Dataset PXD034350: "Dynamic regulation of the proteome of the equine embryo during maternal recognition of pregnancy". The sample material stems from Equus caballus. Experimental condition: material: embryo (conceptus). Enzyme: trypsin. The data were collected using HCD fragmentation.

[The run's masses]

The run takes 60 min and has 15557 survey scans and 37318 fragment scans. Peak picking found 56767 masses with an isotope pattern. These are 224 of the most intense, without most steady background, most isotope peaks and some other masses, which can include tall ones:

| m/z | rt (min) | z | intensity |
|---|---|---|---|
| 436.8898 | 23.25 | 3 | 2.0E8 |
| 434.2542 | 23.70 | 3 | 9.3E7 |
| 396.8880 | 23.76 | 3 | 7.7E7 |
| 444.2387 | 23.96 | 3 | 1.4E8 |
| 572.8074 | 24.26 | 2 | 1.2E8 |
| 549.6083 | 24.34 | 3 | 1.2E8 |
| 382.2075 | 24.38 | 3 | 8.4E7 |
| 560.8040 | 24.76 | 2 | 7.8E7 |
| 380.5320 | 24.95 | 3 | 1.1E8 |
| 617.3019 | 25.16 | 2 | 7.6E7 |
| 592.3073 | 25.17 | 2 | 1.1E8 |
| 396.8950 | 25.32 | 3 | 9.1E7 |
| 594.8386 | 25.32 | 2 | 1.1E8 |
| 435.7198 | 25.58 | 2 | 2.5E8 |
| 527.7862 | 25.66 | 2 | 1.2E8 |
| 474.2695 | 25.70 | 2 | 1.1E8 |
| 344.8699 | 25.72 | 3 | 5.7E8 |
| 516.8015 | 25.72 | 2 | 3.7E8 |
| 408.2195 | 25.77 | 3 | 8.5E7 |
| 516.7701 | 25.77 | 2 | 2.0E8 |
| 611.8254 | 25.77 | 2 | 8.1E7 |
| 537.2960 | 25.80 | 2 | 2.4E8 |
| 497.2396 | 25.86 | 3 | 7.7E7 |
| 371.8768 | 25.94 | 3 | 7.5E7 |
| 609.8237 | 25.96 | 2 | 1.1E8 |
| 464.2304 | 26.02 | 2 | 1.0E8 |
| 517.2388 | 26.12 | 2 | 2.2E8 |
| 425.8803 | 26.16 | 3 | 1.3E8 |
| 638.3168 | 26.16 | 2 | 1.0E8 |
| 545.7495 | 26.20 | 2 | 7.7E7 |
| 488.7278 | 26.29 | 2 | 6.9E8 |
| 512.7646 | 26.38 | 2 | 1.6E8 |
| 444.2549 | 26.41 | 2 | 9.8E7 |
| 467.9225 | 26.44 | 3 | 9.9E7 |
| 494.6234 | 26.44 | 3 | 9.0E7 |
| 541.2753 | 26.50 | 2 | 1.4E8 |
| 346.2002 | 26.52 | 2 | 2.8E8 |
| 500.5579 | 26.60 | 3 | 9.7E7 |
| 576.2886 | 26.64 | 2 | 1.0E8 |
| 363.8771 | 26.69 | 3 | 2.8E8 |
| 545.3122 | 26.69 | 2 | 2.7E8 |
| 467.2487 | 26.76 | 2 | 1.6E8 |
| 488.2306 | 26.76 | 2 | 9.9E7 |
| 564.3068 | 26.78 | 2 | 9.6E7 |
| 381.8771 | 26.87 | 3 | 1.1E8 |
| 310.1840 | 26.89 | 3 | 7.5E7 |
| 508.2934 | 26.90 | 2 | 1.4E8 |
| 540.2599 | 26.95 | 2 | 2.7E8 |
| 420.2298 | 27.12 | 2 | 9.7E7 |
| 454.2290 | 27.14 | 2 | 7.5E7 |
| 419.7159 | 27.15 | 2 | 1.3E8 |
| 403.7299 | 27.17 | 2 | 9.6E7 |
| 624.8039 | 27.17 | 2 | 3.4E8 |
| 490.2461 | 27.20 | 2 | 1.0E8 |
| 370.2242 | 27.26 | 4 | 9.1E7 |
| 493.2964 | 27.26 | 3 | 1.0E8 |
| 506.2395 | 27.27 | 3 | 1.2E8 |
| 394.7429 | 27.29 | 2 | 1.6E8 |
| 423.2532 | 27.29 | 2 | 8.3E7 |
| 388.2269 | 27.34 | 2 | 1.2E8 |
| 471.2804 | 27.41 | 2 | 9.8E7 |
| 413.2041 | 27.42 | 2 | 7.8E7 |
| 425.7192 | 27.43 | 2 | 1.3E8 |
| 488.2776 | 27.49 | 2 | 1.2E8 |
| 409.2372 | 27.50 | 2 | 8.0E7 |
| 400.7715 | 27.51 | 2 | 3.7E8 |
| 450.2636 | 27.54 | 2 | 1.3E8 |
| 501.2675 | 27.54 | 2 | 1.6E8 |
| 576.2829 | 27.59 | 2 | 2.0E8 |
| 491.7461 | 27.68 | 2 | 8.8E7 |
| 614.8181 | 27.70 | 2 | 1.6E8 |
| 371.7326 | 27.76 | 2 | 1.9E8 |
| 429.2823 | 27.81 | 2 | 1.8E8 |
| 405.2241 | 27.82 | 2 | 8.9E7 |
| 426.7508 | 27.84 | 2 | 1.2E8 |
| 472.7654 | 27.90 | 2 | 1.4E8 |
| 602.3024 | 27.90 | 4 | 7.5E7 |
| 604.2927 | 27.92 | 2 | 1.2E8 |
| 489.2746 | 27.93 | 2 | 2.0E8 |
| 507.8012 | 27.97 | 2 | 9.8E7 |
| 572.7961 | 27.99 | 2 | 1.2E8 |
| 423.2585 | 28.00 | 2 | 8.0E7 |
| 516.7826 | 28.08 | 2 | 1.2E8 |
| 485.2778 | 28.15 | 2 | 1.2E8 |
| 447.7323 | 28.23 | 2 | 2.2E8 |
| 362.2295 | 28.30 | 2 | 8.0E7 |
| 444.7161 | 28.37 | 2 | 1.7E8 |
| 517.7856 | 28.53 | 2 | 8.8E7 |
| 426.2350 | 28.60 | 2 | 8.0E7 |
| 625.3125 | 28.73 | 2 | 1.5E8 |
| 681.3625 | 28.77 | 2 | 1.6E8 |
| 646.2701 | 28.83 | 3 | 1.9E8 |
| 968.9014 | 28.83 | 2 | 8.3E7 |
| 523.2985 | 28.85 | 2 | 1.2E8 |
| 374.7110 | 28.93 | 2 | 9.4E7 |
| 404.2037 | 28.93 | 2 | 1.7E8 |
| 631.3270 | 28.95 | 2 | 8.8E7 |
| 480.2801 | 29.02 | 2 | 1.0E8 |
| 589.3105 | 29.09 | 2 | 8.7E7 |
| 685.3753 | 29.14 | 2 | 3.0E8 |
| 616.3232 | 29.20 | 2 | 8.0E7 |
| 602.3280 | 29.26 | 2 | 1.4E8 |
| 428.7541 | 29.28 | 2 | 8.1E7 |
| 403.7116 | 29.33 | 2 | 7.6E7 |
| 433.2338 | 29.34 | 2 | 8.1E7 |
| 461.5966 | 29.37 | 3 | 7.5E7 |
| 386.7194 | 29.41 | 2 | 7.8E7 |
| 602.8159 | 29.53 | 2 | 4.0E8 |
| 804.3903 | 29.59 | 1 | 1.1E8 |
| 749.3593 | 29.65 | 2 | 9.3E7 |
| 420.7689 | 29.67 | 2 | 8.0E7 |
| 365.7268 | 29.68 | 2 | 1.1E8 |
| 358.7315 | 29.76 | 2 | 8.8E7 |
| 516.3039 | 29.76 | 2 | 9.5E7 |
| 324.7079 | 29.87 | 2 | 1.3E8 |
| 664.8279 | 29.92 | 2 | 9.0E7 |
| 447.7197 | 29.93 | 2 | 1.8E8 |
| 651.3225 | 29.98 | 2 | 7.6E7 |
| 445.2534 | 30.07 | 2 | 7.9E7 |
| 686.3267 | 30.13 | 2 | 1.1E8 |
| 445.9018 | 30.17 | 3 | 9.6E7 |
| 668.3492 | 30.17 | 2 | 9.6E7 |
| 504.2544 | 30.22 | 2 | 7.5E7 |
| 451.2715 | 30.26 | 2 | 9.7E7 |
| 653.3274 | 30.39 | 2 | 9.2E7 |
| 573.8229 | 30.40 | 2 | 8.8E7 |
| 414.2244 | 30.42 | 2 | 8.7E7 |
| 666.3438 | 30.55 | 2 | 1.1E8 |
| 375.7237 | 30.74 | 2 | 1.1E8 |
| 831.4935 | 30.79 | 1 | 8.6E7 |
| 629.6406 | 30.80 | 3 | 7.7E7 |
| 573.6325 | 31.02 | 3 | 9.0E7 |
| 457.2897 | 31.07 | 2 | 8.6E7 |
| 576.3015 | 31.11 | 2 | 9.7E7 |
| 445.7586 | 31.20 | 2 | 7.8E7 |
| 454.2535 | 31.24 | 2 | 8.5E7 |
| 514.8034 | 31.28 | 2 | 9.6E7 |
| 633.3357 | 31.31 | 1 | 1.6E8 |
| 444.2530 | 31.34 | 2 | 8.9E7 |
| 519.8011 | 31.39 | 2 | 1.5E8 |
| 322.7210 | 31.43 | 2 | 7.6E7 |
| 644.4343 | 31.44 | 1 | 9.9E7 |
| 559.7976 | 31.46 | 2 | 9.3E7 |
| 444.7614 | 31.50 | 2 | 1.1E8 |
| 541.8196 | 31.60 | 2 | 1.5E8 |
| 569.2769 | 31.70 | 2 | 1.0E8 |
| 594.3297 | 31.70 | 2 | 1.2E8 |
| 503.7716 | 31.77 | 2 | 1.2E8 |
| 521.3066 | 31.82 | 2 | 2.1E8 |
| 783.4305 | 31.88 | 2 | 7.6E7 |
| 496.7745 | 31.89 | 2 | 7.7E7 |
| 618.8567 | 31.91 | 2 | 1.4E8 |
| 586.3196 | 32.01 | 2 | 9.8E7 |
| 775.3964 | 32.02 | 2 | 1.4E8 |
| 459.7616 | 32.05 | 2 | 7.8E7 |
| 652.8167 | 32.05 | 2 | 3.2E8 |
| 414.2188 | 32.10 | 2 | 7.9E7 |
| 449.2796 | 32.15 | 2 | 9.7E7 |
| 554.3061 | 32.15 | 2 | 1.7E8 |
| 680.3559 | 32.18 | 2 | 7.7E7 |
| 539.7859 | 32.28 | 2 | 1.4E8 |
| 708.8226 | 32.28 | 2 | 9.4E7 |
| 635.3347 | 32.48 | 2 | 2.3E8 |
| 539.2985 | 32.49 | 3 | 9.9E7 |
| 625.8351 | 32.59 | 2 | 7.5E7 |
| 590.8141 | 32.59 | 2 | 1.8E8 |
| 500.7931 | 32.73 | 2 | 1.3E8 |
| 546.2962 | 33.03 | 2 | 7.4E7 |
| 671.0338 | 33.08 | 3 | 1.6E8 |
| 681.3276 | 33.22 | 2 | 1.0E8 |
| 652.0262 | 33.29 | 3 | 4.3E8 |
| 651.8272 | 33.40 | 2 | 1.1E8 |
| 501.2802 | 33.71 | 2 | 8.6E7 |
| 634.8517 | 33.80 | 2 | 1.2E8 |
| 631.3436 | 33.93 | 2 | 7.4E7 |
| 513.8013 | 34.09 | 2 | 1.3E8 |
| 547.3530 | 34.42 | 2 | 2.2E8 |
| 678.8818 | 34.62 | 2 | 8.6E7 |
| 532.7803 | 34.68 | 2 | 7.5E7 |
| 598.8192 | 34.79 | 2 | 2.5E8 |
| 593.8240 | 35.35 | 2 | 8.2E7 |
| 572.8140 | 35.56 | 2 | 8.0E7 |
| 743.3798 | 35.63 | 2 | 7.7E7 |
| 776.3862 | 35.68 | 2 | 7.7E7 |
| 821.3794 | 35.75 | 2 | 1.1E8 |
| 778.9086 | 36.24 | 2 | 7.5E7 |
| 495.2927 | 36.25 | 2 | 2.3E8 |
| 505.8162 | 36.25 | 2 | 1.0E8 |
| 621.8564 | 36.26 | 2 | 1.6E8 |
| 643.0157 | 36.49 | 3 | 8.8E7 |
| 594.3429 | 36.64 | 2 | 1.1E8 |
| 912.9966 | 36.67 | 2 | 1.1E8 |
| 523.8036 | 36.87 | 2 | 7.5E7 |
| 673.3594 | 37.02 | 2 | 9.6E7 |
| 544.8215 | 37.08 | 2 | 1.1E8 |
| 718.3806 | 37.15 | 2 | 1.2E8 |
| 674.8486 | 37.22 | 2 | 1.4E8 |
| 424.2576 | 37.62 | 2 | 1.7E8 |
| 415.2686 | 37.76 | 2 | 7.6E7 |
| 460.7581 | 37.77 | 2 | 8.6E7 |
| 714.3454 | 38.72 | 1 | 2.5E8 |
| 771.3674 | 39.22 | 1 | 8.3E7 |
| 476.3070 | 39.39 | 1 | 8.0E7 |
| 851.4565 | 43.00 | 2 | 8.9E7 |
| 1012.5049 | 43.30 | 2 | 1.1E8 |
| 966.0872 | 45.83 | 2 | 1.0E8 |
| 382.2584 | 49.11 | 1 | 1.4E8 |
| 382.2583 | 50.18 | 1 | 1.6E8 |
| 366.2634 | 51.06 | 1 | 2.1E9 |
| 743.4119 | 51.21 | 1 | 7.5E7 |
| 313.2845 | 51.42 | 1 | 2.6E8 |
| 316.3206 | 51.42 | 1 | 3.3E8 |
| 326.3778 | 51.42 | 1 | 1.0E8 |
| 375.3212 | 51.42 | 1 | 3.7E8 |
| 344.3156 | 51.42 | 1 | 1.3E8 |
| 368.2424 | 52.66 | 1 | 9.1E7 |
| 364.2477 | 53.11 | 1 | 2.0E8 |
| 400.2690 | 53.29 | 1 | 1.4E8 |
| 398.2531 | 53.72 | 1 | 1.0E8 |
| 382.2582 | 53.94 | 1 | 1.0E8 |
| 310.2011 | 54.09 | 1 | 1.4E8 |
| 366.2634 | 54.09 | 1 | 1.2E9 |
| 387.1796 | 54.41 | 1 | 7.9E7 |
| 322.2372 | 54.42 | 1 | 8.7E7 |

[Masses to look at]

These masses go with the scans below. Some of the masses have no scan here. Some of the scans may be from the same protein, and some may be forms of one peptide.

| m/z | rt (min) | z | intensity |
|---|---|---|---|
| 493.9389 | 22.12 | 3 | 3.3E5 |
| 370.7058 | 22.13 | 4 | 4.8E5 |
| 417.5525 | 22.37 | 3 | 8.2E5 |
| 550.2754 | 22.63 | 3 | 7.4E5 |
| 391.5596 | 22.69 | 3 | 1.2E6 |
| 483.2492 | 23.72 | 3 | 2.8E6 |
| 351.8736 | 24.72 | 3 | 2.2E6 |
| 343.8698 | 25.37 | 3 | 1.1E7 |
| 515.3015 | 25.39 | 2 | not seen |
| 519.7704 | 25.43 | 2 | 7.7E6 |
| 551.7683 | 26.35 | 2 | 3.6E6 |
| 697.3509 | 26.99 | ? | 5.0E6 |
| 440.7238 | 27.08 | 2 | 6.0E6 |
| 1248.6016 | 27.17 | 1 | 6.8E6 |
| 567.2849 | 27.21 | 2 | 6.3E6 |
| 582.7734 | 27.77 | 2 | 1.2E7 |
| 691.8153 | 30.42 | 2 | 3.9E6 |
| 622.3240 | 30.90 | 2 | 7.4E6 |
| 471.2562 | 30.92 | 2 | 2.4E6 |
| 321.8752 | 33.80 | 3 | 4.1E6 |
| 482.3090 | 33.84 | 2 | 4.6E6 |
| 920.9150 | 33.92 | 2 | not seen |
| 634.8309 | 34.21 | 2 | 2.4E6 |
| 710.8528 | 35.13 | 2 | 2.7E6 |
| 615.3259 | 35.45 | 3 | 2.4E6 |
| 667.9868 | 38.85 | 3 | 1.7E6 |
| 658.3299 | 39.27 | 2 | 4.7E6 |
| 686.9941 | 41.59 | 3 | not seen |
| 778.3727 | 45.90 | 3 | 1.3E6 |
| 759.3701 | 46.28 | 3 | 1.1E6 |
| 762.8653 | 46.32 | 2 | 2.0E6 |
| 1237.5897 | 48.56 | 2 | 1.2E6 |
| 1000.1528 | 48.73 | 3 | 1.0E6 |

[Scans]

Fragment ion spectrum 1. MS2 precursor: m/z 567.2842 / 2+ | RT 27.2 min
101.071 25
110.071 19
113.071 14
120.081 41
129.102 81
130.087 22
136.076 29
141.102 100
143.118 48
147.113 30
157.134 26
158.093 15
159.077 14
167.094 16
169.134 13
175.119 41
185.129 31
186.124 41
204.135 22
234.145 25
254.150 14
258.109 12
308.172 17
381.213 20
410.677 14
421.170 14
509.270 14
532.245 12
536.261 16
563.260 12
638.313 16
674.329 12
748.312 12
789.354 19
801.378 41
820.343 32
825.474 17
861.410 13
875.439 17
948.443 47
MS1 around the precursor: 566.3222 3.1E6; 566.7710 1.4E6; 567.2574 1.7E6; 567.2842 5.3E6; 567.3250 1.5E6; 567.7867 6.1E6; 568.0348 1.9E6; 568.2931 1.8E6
Peak labels:
- y(1), 147.113
- y(2), 234.145
- y(3), 381.213
- y(4), 509.270
- y(5), 638.313
- y(6), 801.378
- y(7), 948.443
- b(1), 186.124
- y(1)-H2O, 129.102
- y(1)-NH3, 130.087
- int YEQ, 421.170
- imm(Q), 101.071
- imm(F), 120.081
- imm(Y), 136.076
Sequence: [Carbamidomethyl]-KFYEQFSK
How sure: likely
Other candidates: K[Carbamidomethyl]FYEQFSK - unlikely
Same sequence; the site is what is uncertain.
Protein: Heat shock protein HSP 90-alpha (HSP90AA1, Q9GKX7)

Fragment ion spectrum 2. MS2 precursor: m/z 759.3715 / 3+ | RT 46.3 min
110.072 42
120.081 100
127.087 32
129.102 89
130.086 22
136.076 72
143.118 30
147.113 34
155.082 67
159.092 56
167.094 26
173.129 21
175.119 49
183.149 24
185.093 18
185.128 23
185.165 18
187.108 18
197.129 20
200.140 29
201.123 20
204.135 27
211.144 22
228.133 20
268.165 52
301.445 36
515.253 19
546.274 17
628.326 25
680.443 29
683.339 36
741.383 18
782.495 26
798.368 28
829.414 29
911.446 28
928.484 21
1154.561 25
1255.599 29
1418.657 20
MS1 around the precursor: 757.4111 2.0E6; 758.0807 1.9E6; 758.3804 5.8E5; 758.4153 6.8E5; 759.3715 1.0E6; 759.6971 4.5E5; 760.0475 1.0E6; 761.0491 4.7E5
Peak labels:
- y(1), 175.119
- y(4), 546.274
- y(5), 683.339
- y(6), 798.368
- y(7), 911.446
- y(9), 1154.561
- y(10), 1255.599
- y(11), 1418.657
- b(2), 155.082
- b(3), 268.165
- a(2), 127.087
- int PL-CO, 183.149
- int IN-CO, 200.140
- int PL, 211.144
- int IN, 228.133
- imm(H), 110.072
- imm(F), 120.081
- imm(Y), 136.076
- imm(W), 159.092
Sequence: GPLINSEFYTGWLDHWGQR
How sure: confident
Protein: Beta-galactosidase (GLB1, A0A3Q2ID54)

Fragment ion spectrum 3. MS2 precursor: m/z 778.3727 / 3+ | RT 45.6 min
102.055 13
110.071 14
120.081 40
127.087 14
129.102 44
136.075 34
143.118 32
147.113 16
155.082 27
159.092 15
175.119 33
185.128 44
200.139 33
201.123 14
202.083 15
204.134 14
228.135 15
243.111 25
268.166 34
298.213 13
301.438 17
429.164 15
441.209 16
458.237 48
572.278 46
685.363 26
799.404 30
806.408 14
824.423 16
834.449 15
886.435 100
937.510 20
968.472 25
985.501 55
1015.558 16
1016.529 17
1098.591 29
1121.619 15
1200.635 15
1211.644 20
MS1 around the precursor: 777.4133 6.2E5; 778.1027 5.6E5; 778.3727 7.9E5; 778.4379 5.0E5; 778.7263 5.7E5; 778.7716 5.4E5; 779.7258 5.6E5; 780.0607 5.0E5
Peak labels:
- y(1), 175.119
- y(7), 968.472
- b(2), 155.082
- b(3), 268.166
- a(2), 127.087
- int TGWL, 458.237
- imm(E), 102.055
- imm(H), 110.071
- imm(F), 120.081
- imm(Y), 136.075
- imm(W), 159.092
Sequence: GPLINSEFYTGWLDH[Carbamidomethyl]WGQR
How sure: unlikely
Other candidates: GPLINSEFYTGWLD[Carbamidomethyl]HWGQR - unlikely
Same sequence; the site is what is uncertain.
Protein: Beta-galactosidase (GLB1, A0A3Q2ID54), if the peptide is right

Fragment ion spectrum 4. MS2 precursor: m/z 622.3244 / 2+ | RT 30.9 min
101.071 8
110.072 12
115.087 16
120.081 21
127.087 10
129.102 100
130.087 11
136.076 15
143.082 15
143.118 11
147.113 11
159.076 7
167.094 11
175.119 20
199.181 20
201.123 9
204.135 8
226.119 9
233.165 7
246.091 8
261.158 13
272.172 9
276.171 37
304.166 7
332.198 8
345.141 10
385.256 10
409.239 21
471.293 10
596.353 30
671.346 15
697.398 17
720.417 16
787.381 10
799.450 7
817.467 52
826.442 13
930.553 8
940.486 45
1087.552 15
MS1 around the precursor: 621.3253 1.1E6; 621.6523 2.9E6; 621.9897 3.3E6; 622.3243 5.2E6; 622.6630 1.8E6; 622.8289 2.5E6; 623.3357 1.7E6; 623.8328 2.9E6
Peak labels:
- y(1), 175.119
- y(2), 272.172
- y(5), 596.353
- y(6), 697.398
- y(7), 826.442
- y(8), 940.486
- y(9), 1087.552
- b(2), 304.166
- a(1), 129.102
- a(2), 276.171
- int NET, 345.141
- imm(F), 120.081
Sequence: [Carbamyl]-LFNETPINPR
How sure: likely
Protein: a variant or close relative of Coatomer subunit gamma (COPG1, F7CY72), if the peptide is right

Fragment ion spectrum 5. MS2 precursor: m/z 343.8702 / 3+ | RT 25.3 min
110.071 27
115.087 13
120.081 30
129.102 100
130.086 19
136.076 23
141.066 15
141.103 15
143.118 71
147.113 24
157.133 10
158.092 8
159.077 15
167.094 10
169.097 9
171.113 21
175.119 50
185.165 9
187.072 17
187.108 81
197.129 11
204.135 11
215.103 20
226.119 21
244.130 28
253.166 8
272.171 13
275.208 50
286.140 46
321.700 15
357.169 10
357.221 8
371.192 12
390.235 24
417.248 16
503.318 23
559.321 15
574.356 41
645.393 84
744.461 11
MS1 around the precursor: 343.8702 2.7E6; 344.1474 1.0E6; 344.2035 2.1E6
Peak labels:
- y(1), 147.113
- y(2), 275.208
- y(3), 390.235
- y(4), 503.318
- y(5), 574.356
- y(6), 645.393
- y(7), 744.461
- b(2), 171.113
- b(3), 286.140
- y(1)-H2O, 129.102
- y(1)-NH3, 130.086
- y(3)-NH3^2+, 187.108
- a(2), 143.118
- int AD-CO, 159.077
- int AD, 187.072
- int DV, 215.103
- int DK, 244.130
- int AALD, 371.192
Sequence: VADVAALDKK
How sure: confident
Protein: Alpha-1,4 glucan phosphorylase (PYGL, A0A9L0TSV9)

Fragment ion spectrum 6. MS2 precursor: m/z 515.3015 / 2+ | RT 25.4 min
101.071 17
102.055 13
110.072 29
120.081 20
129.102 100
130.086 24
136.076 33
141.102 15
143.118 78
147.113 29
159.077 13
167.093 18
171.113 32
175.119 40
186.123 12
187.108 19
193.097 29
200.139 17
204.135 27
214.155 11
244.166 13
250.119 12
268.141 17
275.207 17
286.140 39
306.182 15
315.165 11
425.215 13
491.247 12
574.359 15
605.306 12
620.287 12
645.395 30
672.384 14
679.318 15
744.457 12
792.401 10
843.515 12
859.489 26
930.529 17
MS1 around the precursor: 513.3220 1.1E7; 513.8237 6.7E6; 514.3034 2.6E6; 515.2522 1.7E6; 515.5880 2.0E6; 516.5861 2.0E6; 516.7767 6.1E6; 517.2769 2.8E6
Same neutral mass as scan 5, at another charge and at about the same time. Recurring here: scan 5's b(2), b(3), y(1), y(2), y(5), y(6) and y(7).
Peak labels:
- y(1), 147.113
- y(2), 275.207
- y(5), 574.359
- y(6), 645.395
- y(7), 744.457
- y(8), 859.489
- y(9), 930.529
- b(2), 171.113
- b(3), 286.140
- y(1)-H2O, 129.102
- y(1)-NH3, 130.086
- a(2), 143.118
Sequence: VADVAALDKK
How sure: confident
Protein: Alpha-1,4 glucan phosphorylase (PYGL, A0A9L0TSV9)

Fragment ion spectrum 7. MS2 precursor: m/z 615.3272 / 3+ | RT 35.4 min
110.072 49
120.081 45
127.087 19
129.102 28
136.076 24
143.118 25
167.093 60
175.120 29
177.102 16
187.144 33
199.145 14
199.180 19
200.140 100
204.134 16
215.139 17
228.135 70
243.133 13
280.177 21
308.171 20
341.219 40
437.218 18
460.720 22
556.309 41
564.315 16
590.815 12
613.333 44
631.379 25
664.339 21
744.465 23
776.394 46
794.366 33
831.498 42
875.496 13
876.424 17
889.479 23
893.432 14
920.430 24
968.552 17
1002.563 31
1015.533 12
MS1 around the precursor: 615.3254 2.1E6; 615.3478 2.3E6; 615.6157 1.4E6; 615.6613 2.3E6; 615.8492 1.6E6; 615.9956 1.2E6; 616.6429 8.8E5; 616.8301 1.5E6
Peak labels:
- y(1), 175.120
- y(5), 631.379
- y(6), 744.465
- y(7), 831.498
- y(8), 968.552
- y(10)^2+, 590.815
- b(2), 308.171
- b(3), 437.218
- b(5), 664.339
- b(7), 876.424
- a(1), 167.093
- a(2), 280.177
- imm(H), 110.072
Sequence: H[Carbamidomethyl]LEINPDHSIIETLR
How sure: possible
Other candidates: [Carbamidomethyl]-HLEINPDHSIIETLR - unlikely
Same sequence; the site is what is uncertain.
Protein: Heat shock protein HSP 90-alpha (HSP90AA1, Q9GKX7), if the peptide is right

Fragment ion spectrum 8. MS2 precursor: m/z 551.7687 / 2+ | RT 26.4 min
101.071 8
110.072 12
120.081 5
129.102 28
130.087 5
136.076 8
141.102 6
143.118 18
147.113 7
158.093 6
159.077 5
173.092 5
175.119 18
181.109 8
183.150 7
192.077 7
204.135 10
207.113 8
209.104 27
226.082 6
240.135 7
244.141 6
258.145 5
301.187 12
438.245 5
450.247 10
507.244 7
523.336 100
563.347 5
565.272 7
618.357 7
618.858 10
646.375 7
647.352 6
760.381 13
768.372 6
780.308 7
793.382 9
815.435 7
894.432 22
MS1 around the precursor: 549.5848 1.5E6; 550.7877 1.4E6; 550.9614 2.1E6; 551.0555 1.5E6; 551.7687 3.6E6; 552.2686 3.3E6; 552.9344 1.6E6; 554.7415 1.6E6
Peak labels:
- y(1), 175.119
- y(3), 450.247
- y(4), 565.272
- y(6), 793.382
- y(7), 894.432
- b(2), 209.104
- y(1)-NH3, 158.093
- y(8)-H2O^2+, 507.244
- a(2), 181.109
- imm(Q), 101.071
- imm(H), 110.072
- imm(F), 120.081
Sequence: AHTLDDFQR
How sure: confident
Protein: Structural maintenance of chromosomes protein (SMC1A, A0A5F5PWV0)

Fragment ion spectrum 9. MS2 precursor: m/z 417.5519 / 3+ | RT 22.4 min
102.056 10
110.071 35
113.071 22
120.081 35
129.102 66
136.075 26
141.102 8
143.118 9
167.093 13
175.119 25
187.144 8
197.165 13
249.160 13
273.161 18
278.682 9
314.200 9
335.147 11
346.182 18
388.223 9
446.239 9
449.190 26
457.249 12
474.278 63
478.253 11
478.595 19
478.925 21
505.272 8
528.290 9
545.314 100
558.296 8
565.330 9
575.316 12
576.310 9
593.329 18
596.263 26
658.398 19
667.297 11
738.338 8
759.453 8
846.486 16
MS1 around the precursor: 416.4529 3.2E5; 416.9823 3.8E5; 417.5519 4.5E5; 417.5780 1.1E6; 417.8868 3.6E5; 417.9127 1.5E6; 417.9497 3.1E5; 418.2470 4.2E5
Peak labels:
- y(1), 175.119
- y(2), 335.147
- y(3), 449.190
- y(4), 596.263
- y(5), 667.297
- y(6), 738.338
- imm(E), 102.056
- imm(F), 120.081
Sequence: RKVEAAFNC[Carbamidomethyl]R
How sure: probable
Protein: Thimet oligopeptidase (THOP1, A0A9L0S214)

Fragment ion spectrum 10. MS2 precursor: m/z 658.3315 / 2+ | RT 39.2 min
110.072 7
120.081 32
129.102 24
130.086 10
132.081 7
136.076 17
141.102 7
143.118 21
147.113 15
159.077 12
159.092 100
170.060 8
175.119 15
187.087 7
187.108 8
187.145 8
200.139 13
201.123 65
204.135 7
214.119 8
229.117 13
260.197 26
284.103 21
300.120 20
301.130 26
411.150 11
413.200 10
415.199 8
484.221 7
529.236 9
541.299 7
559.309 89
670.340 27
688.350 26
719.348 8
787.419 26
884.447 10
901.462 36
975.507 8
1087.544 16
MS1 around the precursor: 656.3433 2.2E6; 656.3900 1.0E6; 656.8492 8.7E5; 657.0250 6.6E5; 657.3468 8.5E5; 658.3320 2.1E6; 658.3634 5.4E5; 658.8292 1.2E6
Peak labels:
- y(1), 147.113
- y(2), 260.197
- y(5), 559.309
- y(6), 688.350
- y(7), 787.419
- y(8), 901.462
- y(9), 1087.544
- b(2), 229.117
- b(3), 415.199
- b(4), 529.236
- y(1)-H2O, 129.102
- y(1)-NH3, 130.086
- y(5)-H2O, 541.299
- y(6)-H2O, 670.340
- a(2), 201.123
- int NV, 214.119
- int PSD, 300.120
- int WN, 301.130
- int VEPS, 413.200
- imm(W), 159.092
Sequence: DIWNVEPSDLK
How sure: confident
Protein: Alpha-1,4 glucan phosphorylase (PYGL, A0A9L0TSV9)

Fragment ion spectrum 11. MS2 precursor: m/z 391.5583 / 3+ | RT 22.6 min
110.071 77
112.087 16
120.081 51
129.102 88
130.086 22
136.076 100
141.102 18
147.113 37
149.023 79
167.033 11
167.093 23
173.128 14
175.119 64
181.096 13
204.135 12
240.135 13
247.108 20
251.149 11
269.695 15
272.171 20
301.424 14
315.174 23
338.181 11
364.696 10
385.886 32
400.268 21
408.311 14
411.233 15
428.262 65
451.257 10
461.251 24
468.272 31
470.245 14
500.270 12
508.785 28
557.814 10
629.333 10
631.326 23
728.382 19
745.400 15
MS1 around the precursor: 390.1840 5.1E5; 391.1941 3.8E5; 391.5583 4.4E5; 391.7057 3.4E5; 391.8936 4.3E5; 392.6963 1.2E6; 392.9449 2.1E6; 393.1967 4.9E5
Peak labels:
- y(1), 175.119
- y(2), 272.171
- y(9)^2+, 508.785
- b(3), 315.174
- b(4), 428.262
- b(7), 745.400
- b(8)^2+, 451.257
- y(4)-NH3, 468.272
- y(5)-NH3, 631.326
- y(9)-NH3^2+, 500.270
- b(4)-NH3, 411.233
- b(7)-NH3, 728.382
- a(4), 400.268
- p-NH3^3+, 385.886
- imm(R-NH3), 112.087
- imm(Y), 136.076
Sequence: RGTLPYGRPR
How sure: confident
Protein: Ectonucleotide pyrophosphatase/phosphodiesterase family member 1 (ENPP1, A0A9L0T152)

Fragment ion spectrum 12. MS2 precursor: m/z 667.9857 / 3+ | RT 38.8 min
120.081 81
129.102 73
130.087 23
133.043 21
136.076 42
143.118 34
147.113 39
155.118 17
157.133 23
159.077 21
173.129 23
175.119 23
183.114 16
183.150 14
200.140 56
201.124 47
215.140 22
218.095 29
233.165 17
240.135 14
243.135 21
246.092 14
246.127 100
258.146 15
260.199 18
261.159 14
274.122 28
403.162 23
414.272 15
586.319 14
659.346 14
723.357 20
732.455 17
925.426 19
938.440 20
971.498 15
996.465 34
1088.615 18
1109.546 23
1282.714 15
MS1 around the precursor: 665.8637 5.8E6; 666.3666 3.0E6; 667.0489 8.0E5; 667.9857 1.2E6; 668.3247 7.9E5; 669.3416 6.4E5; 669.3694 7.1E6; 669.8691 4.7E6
Peak labels:
- y(1), 147.113
- y(7), 925.426
- y(8), 996.465
- y(9), 1109.546
- b(2), 274.122
- b(3), 403.162
- y(1)-H2O, 129.102
- y(1)-NH3, 130.087
- a(1), 133.043
- a(2), 246.127
- imm(F), 120.081
- imm(Y), 136.076
Sequence: C[Carbamidomethyl]LELFTELAEDKENYK
How sure: probable
Protein: Heat shock protein HSP 90-alpha (HSP90AA1, Q9GKX7)

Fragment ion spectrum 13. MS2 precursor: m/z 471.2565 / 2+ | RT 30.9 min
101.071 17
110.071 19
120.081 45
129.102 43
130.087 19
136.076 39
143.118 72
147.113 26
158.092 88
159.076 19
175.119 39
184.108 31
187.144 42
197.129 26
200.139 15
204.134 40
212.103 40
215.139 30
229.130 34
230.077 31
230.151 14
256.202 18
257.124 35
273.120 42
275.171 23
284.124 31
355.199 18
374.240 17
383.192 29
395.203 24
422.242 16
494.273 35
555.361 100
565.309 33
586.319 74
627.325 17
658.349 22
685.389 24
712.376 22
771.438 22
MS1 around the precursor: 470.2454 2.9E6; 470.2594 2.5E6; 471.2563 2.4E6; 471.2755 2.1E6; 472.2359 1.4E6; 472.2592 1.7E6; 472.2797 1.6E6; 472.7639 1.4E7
Peak labels:
- y(1), 147.113
- y(5), 586.319
- y(6), 685.389
- b(2), 257.124
- y(1)-H2O, 129.102
- y(1)-NH3, 130.087
- b(5)-H2O, 565.309
- a(1), 101.071
- a(2), 229.130
Sequence: QQVQVDPK
How sure: possible
Protein: Syntaxin-binding protein 4 (STXBP4, F6XDB7), if the peptide is right

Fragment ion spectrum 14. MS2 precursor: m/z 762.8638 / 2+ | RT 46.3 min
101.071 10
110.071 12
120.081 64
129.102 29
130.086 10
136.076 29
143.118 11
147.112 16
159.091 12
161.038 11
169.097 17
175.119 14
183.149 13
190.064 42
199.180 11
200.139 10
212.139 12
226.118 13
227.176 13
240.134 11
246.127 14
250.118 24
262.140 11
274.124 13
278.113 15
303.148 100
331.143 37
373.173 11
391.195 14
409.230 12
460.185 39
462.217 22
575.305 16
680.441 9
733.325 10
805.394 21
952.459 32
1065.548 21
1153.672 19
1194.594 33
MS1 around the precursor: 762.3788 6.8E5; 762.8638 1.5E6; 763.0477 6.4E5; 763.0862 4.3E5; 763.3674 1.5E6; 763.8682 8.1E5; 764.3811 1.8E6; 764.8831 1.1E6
Peak labels:
- y(1), 147.112
- y(2), 262.140
- y(4), 462.217
- y(5), 575.305
- y(7), 805.394
- y(8), 952.459
- y(9), 1065.548
- y(10), 1194.594
- b(2), 331.143
- b(3), 460.185
- y(1)-H2O, 129.102
- y(1)-NH3, 130.086
- y(3)-H2O, 373.173
- a(1), 190.064
- a(2), 303.148
- imm(F), 120.081
Sequence: [Carbamidomethyl]-C[Carbamidomethyl]LELFTELAEDK
How sure: possible
Protein: Heat shock protein HSP 90-alpha (HSP90AA1, Q9GKX7), if the peptide is right

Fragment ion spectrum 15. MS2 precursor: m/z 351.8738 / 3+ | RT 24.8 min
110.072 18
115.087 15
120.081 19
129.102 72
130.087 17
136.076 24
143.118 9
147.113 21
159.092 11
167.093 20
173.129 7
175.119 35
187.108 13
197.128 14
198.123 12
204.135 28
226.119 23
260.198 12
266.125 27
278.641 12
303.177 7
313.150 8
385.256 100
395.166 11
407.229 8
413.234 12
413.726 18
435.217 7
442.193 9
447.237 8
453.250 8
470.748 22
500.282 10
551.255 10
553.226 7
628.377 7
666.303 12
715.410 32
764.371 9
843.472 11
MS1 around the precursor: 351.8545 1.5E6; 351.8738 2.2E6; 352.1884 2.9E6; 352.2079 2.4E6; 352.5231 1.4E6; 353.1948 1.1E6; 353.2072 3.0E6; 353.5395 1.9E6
Peak labels:
- y(1), 175.119
- y(3), 385.256
- y(4), 500.282
- y(5), 628.377
- y(6), 715.410
- y(7), 843.472
- y(7)-H2O^2+, 413.234
- y(7)-NH3^2+, 413.726
- int PQS, 313.150
Sequence: LPQSKDPLR
How sure: confident
Protein: Beta-mannosidase (MANBA, A0A9L0TSA5)

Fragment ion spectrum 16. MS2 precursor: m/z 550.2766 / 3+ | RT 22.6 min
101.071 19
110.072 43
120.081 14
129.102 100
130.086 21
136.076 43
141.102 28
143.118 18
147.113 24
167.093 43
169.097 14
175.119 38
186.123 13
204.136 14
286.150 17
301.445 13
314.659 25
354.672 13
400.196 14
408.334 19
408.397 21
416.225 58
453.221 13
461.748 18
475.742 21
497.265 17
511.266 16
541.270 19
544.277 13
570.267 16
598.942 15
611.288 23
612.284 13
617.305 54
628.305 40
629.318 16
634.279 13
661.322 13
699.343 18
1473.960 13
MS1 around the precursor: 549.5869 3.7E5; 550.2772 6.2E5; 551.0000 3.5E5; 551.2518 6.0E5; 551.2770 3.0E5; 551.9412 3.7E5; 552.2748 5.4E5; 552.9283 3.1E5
Peak labels:
- y(1), 175.119
- y(4), 416.225
- y(7), 699.343
- b(4)^2+, 286.150
- b(5), 628.305
- b(5)^2+, 314.659
- b(8)^2+, 475.742
- b(9)^2+, 511.266
- b(11)^2+, 617.305
- b(5)-NH3, 611.288
- b(6)-NH3^2+, 354.672
- p-H2O^3+, 544.277
- imm(Q), 101.071
Sequence: RREEGPPQAPDSPGR
How sure: probable
Protein: Structural maintenance of chromosomes protein (SMC4, A0A9L0RBG1)

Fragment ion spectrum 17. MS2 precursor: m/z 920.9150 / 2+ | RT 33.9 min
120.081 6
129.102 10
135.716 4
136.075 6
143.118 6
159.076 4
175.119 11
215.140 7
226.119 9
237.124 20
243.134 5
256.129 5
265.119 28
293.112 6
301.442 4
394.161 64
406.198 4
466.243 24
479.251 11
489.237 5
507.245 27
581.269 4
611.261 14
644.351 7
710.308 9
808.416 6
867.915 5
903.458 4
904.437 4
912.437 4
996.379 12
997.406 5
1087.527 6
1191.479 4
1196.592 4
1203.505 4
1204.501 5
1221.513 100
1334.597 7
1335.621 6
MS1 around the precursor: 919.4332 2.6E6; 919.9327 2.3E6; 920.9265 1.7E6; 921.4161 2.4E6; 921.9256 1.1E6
Peak labels:
- y(1), 175.119
- y(4), 466.243
- y(5), 581.269
- y(6), 710.308
- y(12), 1221.513
- y(12)^2+, 611.261
- y(13), 1334.597
- b(2), 265.119
- b(3), 394.161
- b(4), 507.245
- y(12)-H2O, 1203.505
- b(4)-H2O, 489.237
- a(2), 237.124
- a(4), 479.251
- int EI-CO, 215.140
- int PQ, 226.119
- int EI, 243.134
- int YE, 293.112
- int YEI, 406.198
- imm(Y), 136.075
- y(12)-H2O iso1, 1204.501
Sequence: TYEIIPQGGGDEDGYAR
How sure: probable
Protein: Polypeptide N-acetylgalactosaminyltransferase (GALNT7, A0A9L0TI41)

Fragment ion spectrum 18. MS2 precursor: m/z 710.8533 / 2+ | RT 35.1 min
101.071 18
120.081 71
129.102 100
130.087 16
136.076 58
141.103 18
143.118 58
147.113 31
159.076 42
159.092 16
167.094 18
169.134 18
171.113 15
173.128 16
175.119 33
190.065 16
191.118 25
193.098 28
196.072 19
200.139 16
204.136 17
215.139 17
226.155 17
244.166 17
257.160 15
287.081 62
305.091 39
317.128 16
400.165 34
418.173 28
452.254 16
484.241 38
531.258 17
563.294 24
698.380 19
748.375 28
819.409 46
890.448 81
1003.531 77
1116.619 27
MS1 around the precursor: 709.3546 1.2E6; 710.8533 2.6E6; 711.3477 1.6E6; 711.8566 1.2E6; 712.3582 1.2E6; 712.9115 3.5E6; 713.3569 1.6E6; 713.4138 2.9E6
Peak labels:
- y(1), 175.119
- y(5), 563.294
- y(7), 748.375
- y(8), 819.409
- y(9), 890.448
- y(10), 1003.531
- y(11), 1116.619
- b(2), 305.091
- b(3), 418.173
- b(4), 531.258
- b(2)-H2O, 287.081
- b(3)-H2O, 400.165
- a(1), 190.065
- imm(Y), 136.076
Sequence: [Carbamidomethyl]-C[Carbamidomethyl]SILAAANPAYGR
How sure: likely
Protein: DNA replication licensing factor MCM7 (MCM7, F7C432), if the peptide is right

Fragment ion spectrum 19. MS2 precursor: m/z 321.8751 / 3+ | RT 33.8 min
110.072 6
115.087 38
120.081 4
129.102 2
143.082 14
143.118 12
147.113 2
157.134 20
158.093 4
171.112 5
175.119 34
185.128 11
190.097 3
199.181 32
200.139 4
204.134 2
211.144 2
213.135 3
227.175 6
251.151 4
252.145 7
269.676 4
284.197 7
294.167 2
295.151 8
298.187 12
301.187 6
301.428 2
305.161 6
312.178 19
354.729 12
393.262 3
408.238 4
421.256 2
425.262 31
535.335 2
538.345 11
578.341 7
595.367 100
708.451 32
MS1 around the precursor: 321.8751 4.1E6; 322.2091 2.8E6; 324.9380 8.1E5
Peak labels:
- y(1), 175.119
- y(2), 312.178
- y(3), 425.262
- y(3)^2+, 213.135
- y(4), 538.345
- y(4)^2+, 269.676
- y(5), 595.367
- y(5)^2+, 298.187
- y(6), 708.451
- y(6)^2+, 354.729
- b(2), 143.082
- y(1)-NH3, 158.093
- y(2)-H2O, 294.167
- y(2)-NH3, 295.151
- y(3)-NH3, 408.238
- y(5)-NH3, 578.341
- a(2), 115.087
- int LG-CO, 143.118
- int AL-CO, 157.134
- int LG, 171.112
- int AL, 185.128
- int LL-CO, 199.181
- int LL, 227.175
- int LH, 251.151
- int LLG, 284.197
- int GLLH, 421.256
- imm(H), 110.072
Sequence: AALLGLLHR
How sure: confident
Protein: Trifunctional enzyme subunit beta, mitochondrial (HADHB, A0A9L0RW11)

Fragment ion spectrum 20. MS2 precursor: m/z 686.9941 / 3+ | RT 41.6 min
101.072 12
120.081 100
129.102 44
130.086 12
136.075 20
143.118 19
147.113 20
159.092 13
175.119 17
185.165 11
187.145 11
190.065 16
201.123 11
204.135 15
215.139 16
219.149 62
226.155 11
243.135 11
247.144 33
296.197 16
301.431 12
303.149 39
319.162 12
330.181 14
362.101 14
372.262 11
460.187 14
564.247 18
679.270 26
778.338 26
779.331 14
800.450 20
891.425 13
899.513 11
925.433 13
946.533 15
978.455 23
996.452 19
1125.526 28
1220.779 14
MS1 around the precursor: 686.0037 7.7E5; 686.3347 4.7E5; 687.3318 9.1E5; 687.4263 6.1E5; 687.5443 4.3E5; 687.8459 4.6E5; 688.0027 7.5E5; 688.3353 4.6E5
Peak labels:
- y(1), 147.113
- y(7), 925.433
- y(8), 996.452
- b(3), 460.187
- y(1)-H2O, 129.102
- y(1)-NH3, 130.086
- y(8)-H2O, 978.455
- a(1), 190.065
- a(2), 303.149
- imm(F), 120.081
- imm(Y), 136.075
Sequence: [Carbamidomethyl]-C[Carbamidomethyl]LELFTELAEDKENYK
How sure: unlikely
Other candidates: C[Carbamidomethyl]LE[Carbamidomethyl]LFTELAEDKENYK - unlikely
Same sequence; the site is what is uncertain.
Protein: Heat shock protein HSP 90-alpha (HSP90AA1, Q9GKX7), if the peptide is right

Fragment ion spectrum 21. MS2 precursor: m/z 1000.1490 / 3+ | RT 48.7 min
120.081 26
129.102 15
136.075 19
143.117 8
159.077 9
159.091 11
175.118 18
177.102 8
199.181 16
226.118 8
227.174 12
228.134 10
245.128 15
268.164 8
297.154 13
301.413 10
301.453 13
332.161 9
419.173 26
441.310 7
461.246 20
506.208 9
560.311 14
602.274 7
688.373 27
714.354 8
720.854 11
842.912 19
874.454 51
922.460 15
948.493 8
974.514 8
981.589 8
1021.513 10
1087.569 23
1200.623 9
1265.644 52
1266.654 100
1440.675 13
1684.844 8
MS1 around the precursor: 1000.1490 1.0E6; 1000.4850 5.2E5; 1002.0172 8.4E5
Peak labels:
- y(1), 175.118
- y(4), 461.246
- y(5), 560.311
- y(6), 688.373
- y(7), 874.454
- y(9), 1087.569
- y(12)-H2O^2+, 720.854
- a(2), 177.102
- int PAQ, 297.154
- imm(F), 120.081
- imm(Y), 136.075
- imm(W), 159.091
Sequence: GFTPAQFQAALDEYEELNVWQVNTAR at M+1
How sure: possible
Other candidates: GFTPAQFQ[Deamidated]AALDEYEELNVWQVNTAR - unlikely
The 1 Da shift has two readings: isotope or deamidation.
Protein: DNA replication licensing factor MCM7 (MCM7, F7C432), if the peptide is right

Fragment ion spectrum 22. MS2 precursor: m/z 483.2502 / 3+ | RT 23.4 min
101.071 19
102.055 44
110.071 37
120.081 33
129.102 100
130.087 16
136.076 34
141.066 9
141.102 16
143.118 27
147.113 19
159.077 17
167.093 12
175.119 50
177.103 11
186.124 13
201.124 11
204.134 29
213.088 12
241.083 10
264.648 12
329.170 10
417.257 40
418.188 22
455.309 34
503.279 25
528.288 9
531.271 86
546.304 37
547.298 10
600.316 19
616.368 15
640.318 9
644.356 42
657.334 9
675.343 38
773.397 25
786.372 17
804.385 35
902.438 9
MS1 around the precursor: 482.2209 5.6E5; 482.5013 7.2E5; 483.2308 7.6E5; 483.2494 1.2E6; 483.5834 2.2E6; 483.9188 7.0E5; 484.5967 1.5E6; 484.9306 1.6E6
Peak labels:
- y(1), 175.119
- y(4), 417.257
- y(5), 546.304
- y(6), 675.343
- y(7), 804.385
- b(3), 418.188
- b(4), 531.271
- b(5), 644.356
- b(6), 773.397
- b(7), 902.438
- y(5)-H2O, 528.288
- y(5)-H2O^2+, 264.648
- y(6)-H2O, 657.334
- y(6)-H2O^2+, 329.170
- y(7)-H2O, 786.372
- a(4), 503.279
- int GK, 186.124
- int SL, 201.124
- imm(E), 102.055
Sequence: [Carbamyl]-RMSLIEEEGGKR
How sure: likely
Protein: Alpha-1,4 glucan phosphorylase (PYGL, A0A9L0TSV9), if the peptide is right

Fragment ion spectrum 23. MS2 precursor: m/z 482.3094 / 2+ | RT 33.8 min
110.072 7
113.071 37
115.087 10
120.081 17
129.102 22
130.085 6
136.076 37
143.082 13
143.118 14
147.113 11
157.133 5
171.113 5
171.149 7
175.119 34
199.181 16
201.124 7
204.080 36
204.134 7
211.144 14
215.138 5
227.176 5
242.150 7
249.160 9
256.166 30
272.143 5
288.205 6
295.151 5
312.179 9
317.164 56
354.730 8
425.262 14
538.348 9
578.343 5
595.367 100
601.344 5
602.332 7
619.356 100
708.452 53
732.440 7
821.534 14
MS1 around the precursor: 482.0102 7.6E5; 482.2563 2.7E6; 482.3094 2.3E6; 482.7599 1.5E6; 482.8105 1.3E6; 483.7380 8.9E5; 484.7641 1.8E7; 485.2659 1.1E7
The same neutral mass as scan 19, in a different charge state and at about the same time. Shared peaks include that scan's b(2), y(1), y(2), y(3), y(4), y(5), y(6) and y(6)^2+.
Peak labels:
- y(1), 175.119
- y(2), 312.179
- y(3), 425.262
- y(4), 538.348
- y(5), 595.367
- y(6), 708.452
- y(6)^2+, 354.730
- y(7), 821.534
- b(2), 143.082
- b(3), 256.166
- y(2)-NH3, 295.151
- y(5)-NH3, 578.343
- a(2), 115.087
- int LG-CO, 143.118
- int LG, 171.113
- int LL-CO, 199.181
- int LL, 227.176
- imm(H), 110.072
Sequence: AALLGLLHR
How sure: confident
Protein: Trifunctional enzyme subunit beta, mitochondrial (HADHB, A0A9L0RW11)

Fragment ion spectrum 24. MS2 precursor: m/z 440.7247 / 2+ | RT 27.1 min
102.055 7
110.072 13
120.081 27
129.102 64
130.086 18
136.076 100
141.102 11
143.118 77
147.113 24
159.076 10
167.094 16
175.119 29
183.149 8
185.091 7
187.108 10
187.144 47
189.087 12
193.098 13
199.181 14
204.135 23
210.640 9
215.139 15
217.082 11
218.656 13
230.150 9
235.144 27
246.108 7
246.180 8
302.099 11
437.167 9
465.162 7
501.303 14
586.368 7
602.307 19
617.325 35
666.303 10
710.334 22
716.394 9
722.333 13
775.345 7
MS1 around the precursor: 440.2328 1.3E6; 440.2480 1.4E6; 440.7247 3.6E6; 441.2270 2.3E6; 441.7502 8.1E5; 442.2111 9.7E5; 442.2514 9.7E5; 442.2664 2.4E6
Peak labels:
- y(1), 147.113
- y(2), 246.180
- y(6), 710.334
- y(1)-H2O, 129.102
- y(1)-NH3, 130.086
- a(1), 143.118
- int GED, 302.099
- int GEDY, 465.162
- imm(E), 102.055
- imm(Y), 136.076
Sequence: [Carbamidomethyl]-IGEDYVK
How sure: possible
Protein: Alpha-1,4 glucan phosphorylase (PYGL, A0A9L0TSV9), if the peptide is right

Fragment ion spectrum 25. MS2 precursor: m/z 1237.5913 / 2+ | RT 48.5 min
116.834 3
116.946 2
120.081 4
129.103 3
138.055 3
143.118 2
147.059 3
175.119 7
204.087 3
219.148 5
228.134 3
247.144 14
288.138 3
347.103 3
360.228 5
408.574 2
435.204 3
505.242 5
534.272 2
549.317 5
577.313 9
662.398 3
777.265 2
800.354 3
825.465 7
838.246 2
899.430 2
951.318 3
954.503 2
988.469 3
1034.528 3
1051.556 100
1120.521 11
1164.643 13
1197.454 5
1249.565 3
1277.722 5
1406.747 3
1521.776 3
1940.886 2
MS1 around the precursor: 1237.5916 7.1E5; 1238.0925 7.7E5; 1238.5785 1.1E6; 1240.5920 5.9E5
Peak labels: -
Sequence: no confident match

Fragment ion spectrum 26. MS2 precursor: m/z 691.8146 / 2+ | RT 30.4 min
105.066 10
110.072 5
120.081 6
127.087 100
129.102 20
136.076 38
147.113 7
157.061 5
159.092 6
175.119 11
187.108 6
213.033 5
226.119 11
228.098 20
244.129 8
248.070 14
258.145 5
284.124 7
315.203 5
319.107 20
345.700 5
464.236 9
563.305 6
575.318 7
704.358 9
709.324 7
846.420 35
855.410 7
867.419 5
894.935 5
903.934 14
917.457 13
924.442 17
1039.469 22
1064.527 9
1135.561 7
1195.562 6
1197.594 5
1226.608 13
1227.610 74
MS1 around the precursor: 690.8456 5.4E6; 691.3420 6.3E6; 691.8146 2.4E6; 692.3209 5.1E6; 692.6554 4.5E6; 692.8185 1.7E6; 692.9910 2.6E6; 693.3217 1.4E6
Peak labels:
- y(1), 147.113
- y(4), 464.236
- y(5), 563.305
- y(8), 846.420
- y(9), 917.457
- y(10), 1064.527
- y(11), 1135.561
- b(2), 248.070
- b(3), 319.107
- y(1)-H2O, 129.102
- y(2)-H2O, 258.145
- int PAD, 284.124
- imm(F), 120.081
Sequence: SC[Carbamidomethyl]AFAPADVTSEK
How sure: confident
Protein: Structural maintenance of chromosomes protein (SMC1A, A0A5F5PWV0)

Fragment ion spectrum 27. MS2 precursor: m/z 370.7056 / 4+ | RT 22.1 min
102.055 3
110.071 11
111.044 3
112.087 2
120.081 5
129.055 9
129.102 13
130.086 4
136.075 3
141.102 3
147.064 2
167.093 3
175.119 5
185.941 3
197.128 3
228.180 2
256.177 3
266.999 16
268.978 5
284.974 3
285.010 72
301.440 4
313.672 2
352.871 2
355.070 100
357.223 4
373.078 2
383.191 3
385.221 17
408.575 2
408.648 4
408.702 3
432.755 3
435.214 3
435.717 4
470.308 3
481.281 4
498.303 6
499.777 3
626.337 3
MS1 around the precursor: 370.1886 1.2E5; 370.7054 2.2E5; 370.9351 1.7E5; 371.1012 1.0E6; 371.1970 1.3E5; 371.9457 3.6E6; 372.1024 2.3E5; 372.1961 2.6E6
Peak labels:
- y(3)^2+, 167.093
- y(5), 626.337
- y(5)^2+, 313.672
- y(7)^2+, 435.214
- b(2), 256.177
- b(3), 385.221
- b(4), 498.303
- y(1)-H2O, 129.102
- y(1)-NH3, 130.086
- b(2)-NH3^2+, 120.081
- b(4)-NH3, 481.281
- a(2), 228.180
- a(3), 357.223
- a(4), 470.308
- imm(E), 102.055
- imm(H), 110.071
- imm(R-NH3), 112.087
Sequence: RVEILNEHRGEK
How sure: confident
Protein: Structural maintenance of chromosomes protein (SMC4, A0A9L0RBG1)

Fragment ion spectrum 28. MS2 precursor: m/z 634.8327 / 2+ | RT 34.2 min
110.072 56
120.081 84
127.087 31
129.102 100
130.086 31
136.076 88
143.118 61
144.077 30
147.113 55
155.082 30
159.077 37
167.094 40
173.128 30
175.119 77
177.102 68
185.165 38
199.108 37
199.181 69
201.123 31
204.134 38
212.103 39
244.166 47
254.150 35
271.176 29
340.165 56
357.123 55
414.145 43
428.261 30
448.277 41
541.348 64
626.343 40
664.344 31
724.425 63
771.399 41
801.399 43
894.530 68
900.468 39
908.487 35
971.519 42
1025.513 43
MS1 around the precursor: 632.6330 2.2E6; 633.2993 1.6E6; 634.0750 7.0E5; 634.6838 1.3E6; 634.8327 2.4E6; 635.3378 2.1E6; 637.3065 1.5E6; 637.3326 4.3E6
Peak labels: -
Sequence: unidentified

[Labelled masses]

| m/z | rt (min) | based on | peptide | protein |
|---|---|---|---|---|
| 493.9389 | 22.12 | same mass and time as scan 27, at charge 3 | RVEILNEHRGEK | SMC4 |
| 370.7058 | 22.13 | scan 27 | RVEILNEHRGEK | SMC4 |
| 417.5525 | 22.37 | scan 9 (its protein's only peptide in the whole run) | RKVEAAFNC[Carbamidomethyl]R | THOP1 (rests on one peptide) |
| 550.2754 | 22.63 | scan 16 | RREEGPPQAPDSPGR | SMC4 |
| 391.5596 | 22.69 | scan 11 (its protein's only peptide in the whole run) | RGTLPYGRPR | ENPP1 (rests on one peptide) |
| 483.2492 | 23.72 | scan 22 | [Carbamyl]-RMSLIEEEGGKR (uncertain) | PYGL, if the peptide is right |
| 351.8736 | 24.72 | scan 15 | LPQSKDPLR | MANBA |
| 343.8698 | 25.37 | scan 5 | VADVAALDKK | PYGL |
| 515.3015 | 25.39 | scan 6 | VADVAALDKK | PYGL |
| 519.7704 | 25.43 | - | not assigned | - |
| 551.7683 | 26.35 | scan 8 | AHTLDDFQR | SMC1A |
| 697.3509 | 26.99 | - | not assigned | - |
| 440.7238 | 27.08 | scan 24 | [Carbamidomethyl]-IGEDYVK (uncertain) | PYGL, if the peptide is right |
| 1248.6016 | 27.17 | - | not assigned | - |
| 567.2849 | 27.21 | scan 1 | [Carbamidomethyl]-KFYEQFSK (site uncertain) | HSP90AA1 |
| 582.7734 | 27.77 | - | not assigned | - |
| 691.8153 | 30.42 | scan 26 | SC[Carbamidomethyl]AFAPADVTSEK | SMC1A |
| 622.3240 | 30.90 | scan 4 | [Carbamyl]-LFNETPINPR (uncertain) | a variant or close relative of COPG1, if the peptide is right |
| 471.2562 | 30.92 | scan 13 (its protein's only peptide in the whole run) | QQVQVDPK (only a guess) | STXBP4, if the peptide is right (rests on one peptide) |
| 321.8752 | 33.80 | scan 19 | AALLGLLHR | HADHB |
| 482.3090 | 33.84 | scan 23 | AALLGLLHR | HADHB |
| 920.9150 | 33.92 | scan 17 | TYEIIPQGGGDEDGYAR | GALNT7 |
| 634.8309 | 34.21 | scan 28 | not assigned | - |
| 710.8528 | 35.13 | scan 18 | [Carbamidomethyl]-C[Carbamidomethyl]SILAAANPAYGR (uncertain) | MCM7, if the peptide is right |
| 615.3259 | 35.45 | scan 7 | H[Carbamidomethyl]LEINPDHSIIETLR (uncertain) | HSP90AA1, if the peptide is right |
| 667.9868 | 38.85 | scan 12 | C[Carbamidomethyl]LELFTELAEDKENYK | HSP90AA1 |
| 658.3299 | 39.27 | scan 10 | DIWNVEPSDLK | PYGL |
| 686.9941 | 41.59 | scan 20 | [Carbamidomethyl]-C[Carbamidomethyl]LELFTELAEDKENYK (only a guess) | HSP90AA1, if the peptide is right |
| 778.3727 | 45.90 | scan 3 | GPLINSEFYTGWLDH[Carbamidomethyl]WGQR (only a guess) | GLB1, if the peptide is right |
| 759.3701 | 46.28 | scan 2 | GPLINSEFYTGWLDHWGQR | GLB1 |
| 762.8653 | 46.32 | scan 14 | [Carbamidomethyl]-C[Carbamidomethyl]LELFTELAEDK (uncertain) | HSP90AA1, if the peptide is right |
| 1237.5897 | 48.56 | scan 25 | not assigned | - |
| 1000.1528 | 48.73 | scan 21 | GFTPAQFQAALDEYEELNVWQVNTAR at M+1 (only a guess) | MCM7, if the peptide is right |

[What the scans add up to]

- Scans 1 and 12: 2 peptides of Heat shock protein HSP 90-alpha (HSP90AA1, Q9GKX7). These scans cover residues 421-444 of its 733 residues. Scans 7, 14 and 20 may belong here too.
- Scans 5, 6 and 10: 2 peptides of Alpha-1,4 glucan phosphorylase (PYGL, A0A9L0TSV9). These scans cover residues 716-725 and 824-834 of its 952 residues. Scans 22 and 24 may belong here too.
- Scans 8 and 26: 2 peptides of Structural maintenance of chromosomes protein (SMC1A, A0A5F5PWV0). These scans cover residues 57-69 and 108-116 of its 1395 residues.
- Scans 16 and 27: 2 peptides of Structural maintenance of chromosomes protein (SMC4, A0A9L0RBG1). These scans cover residues 13-27 and 263-274 of its 1241 residues.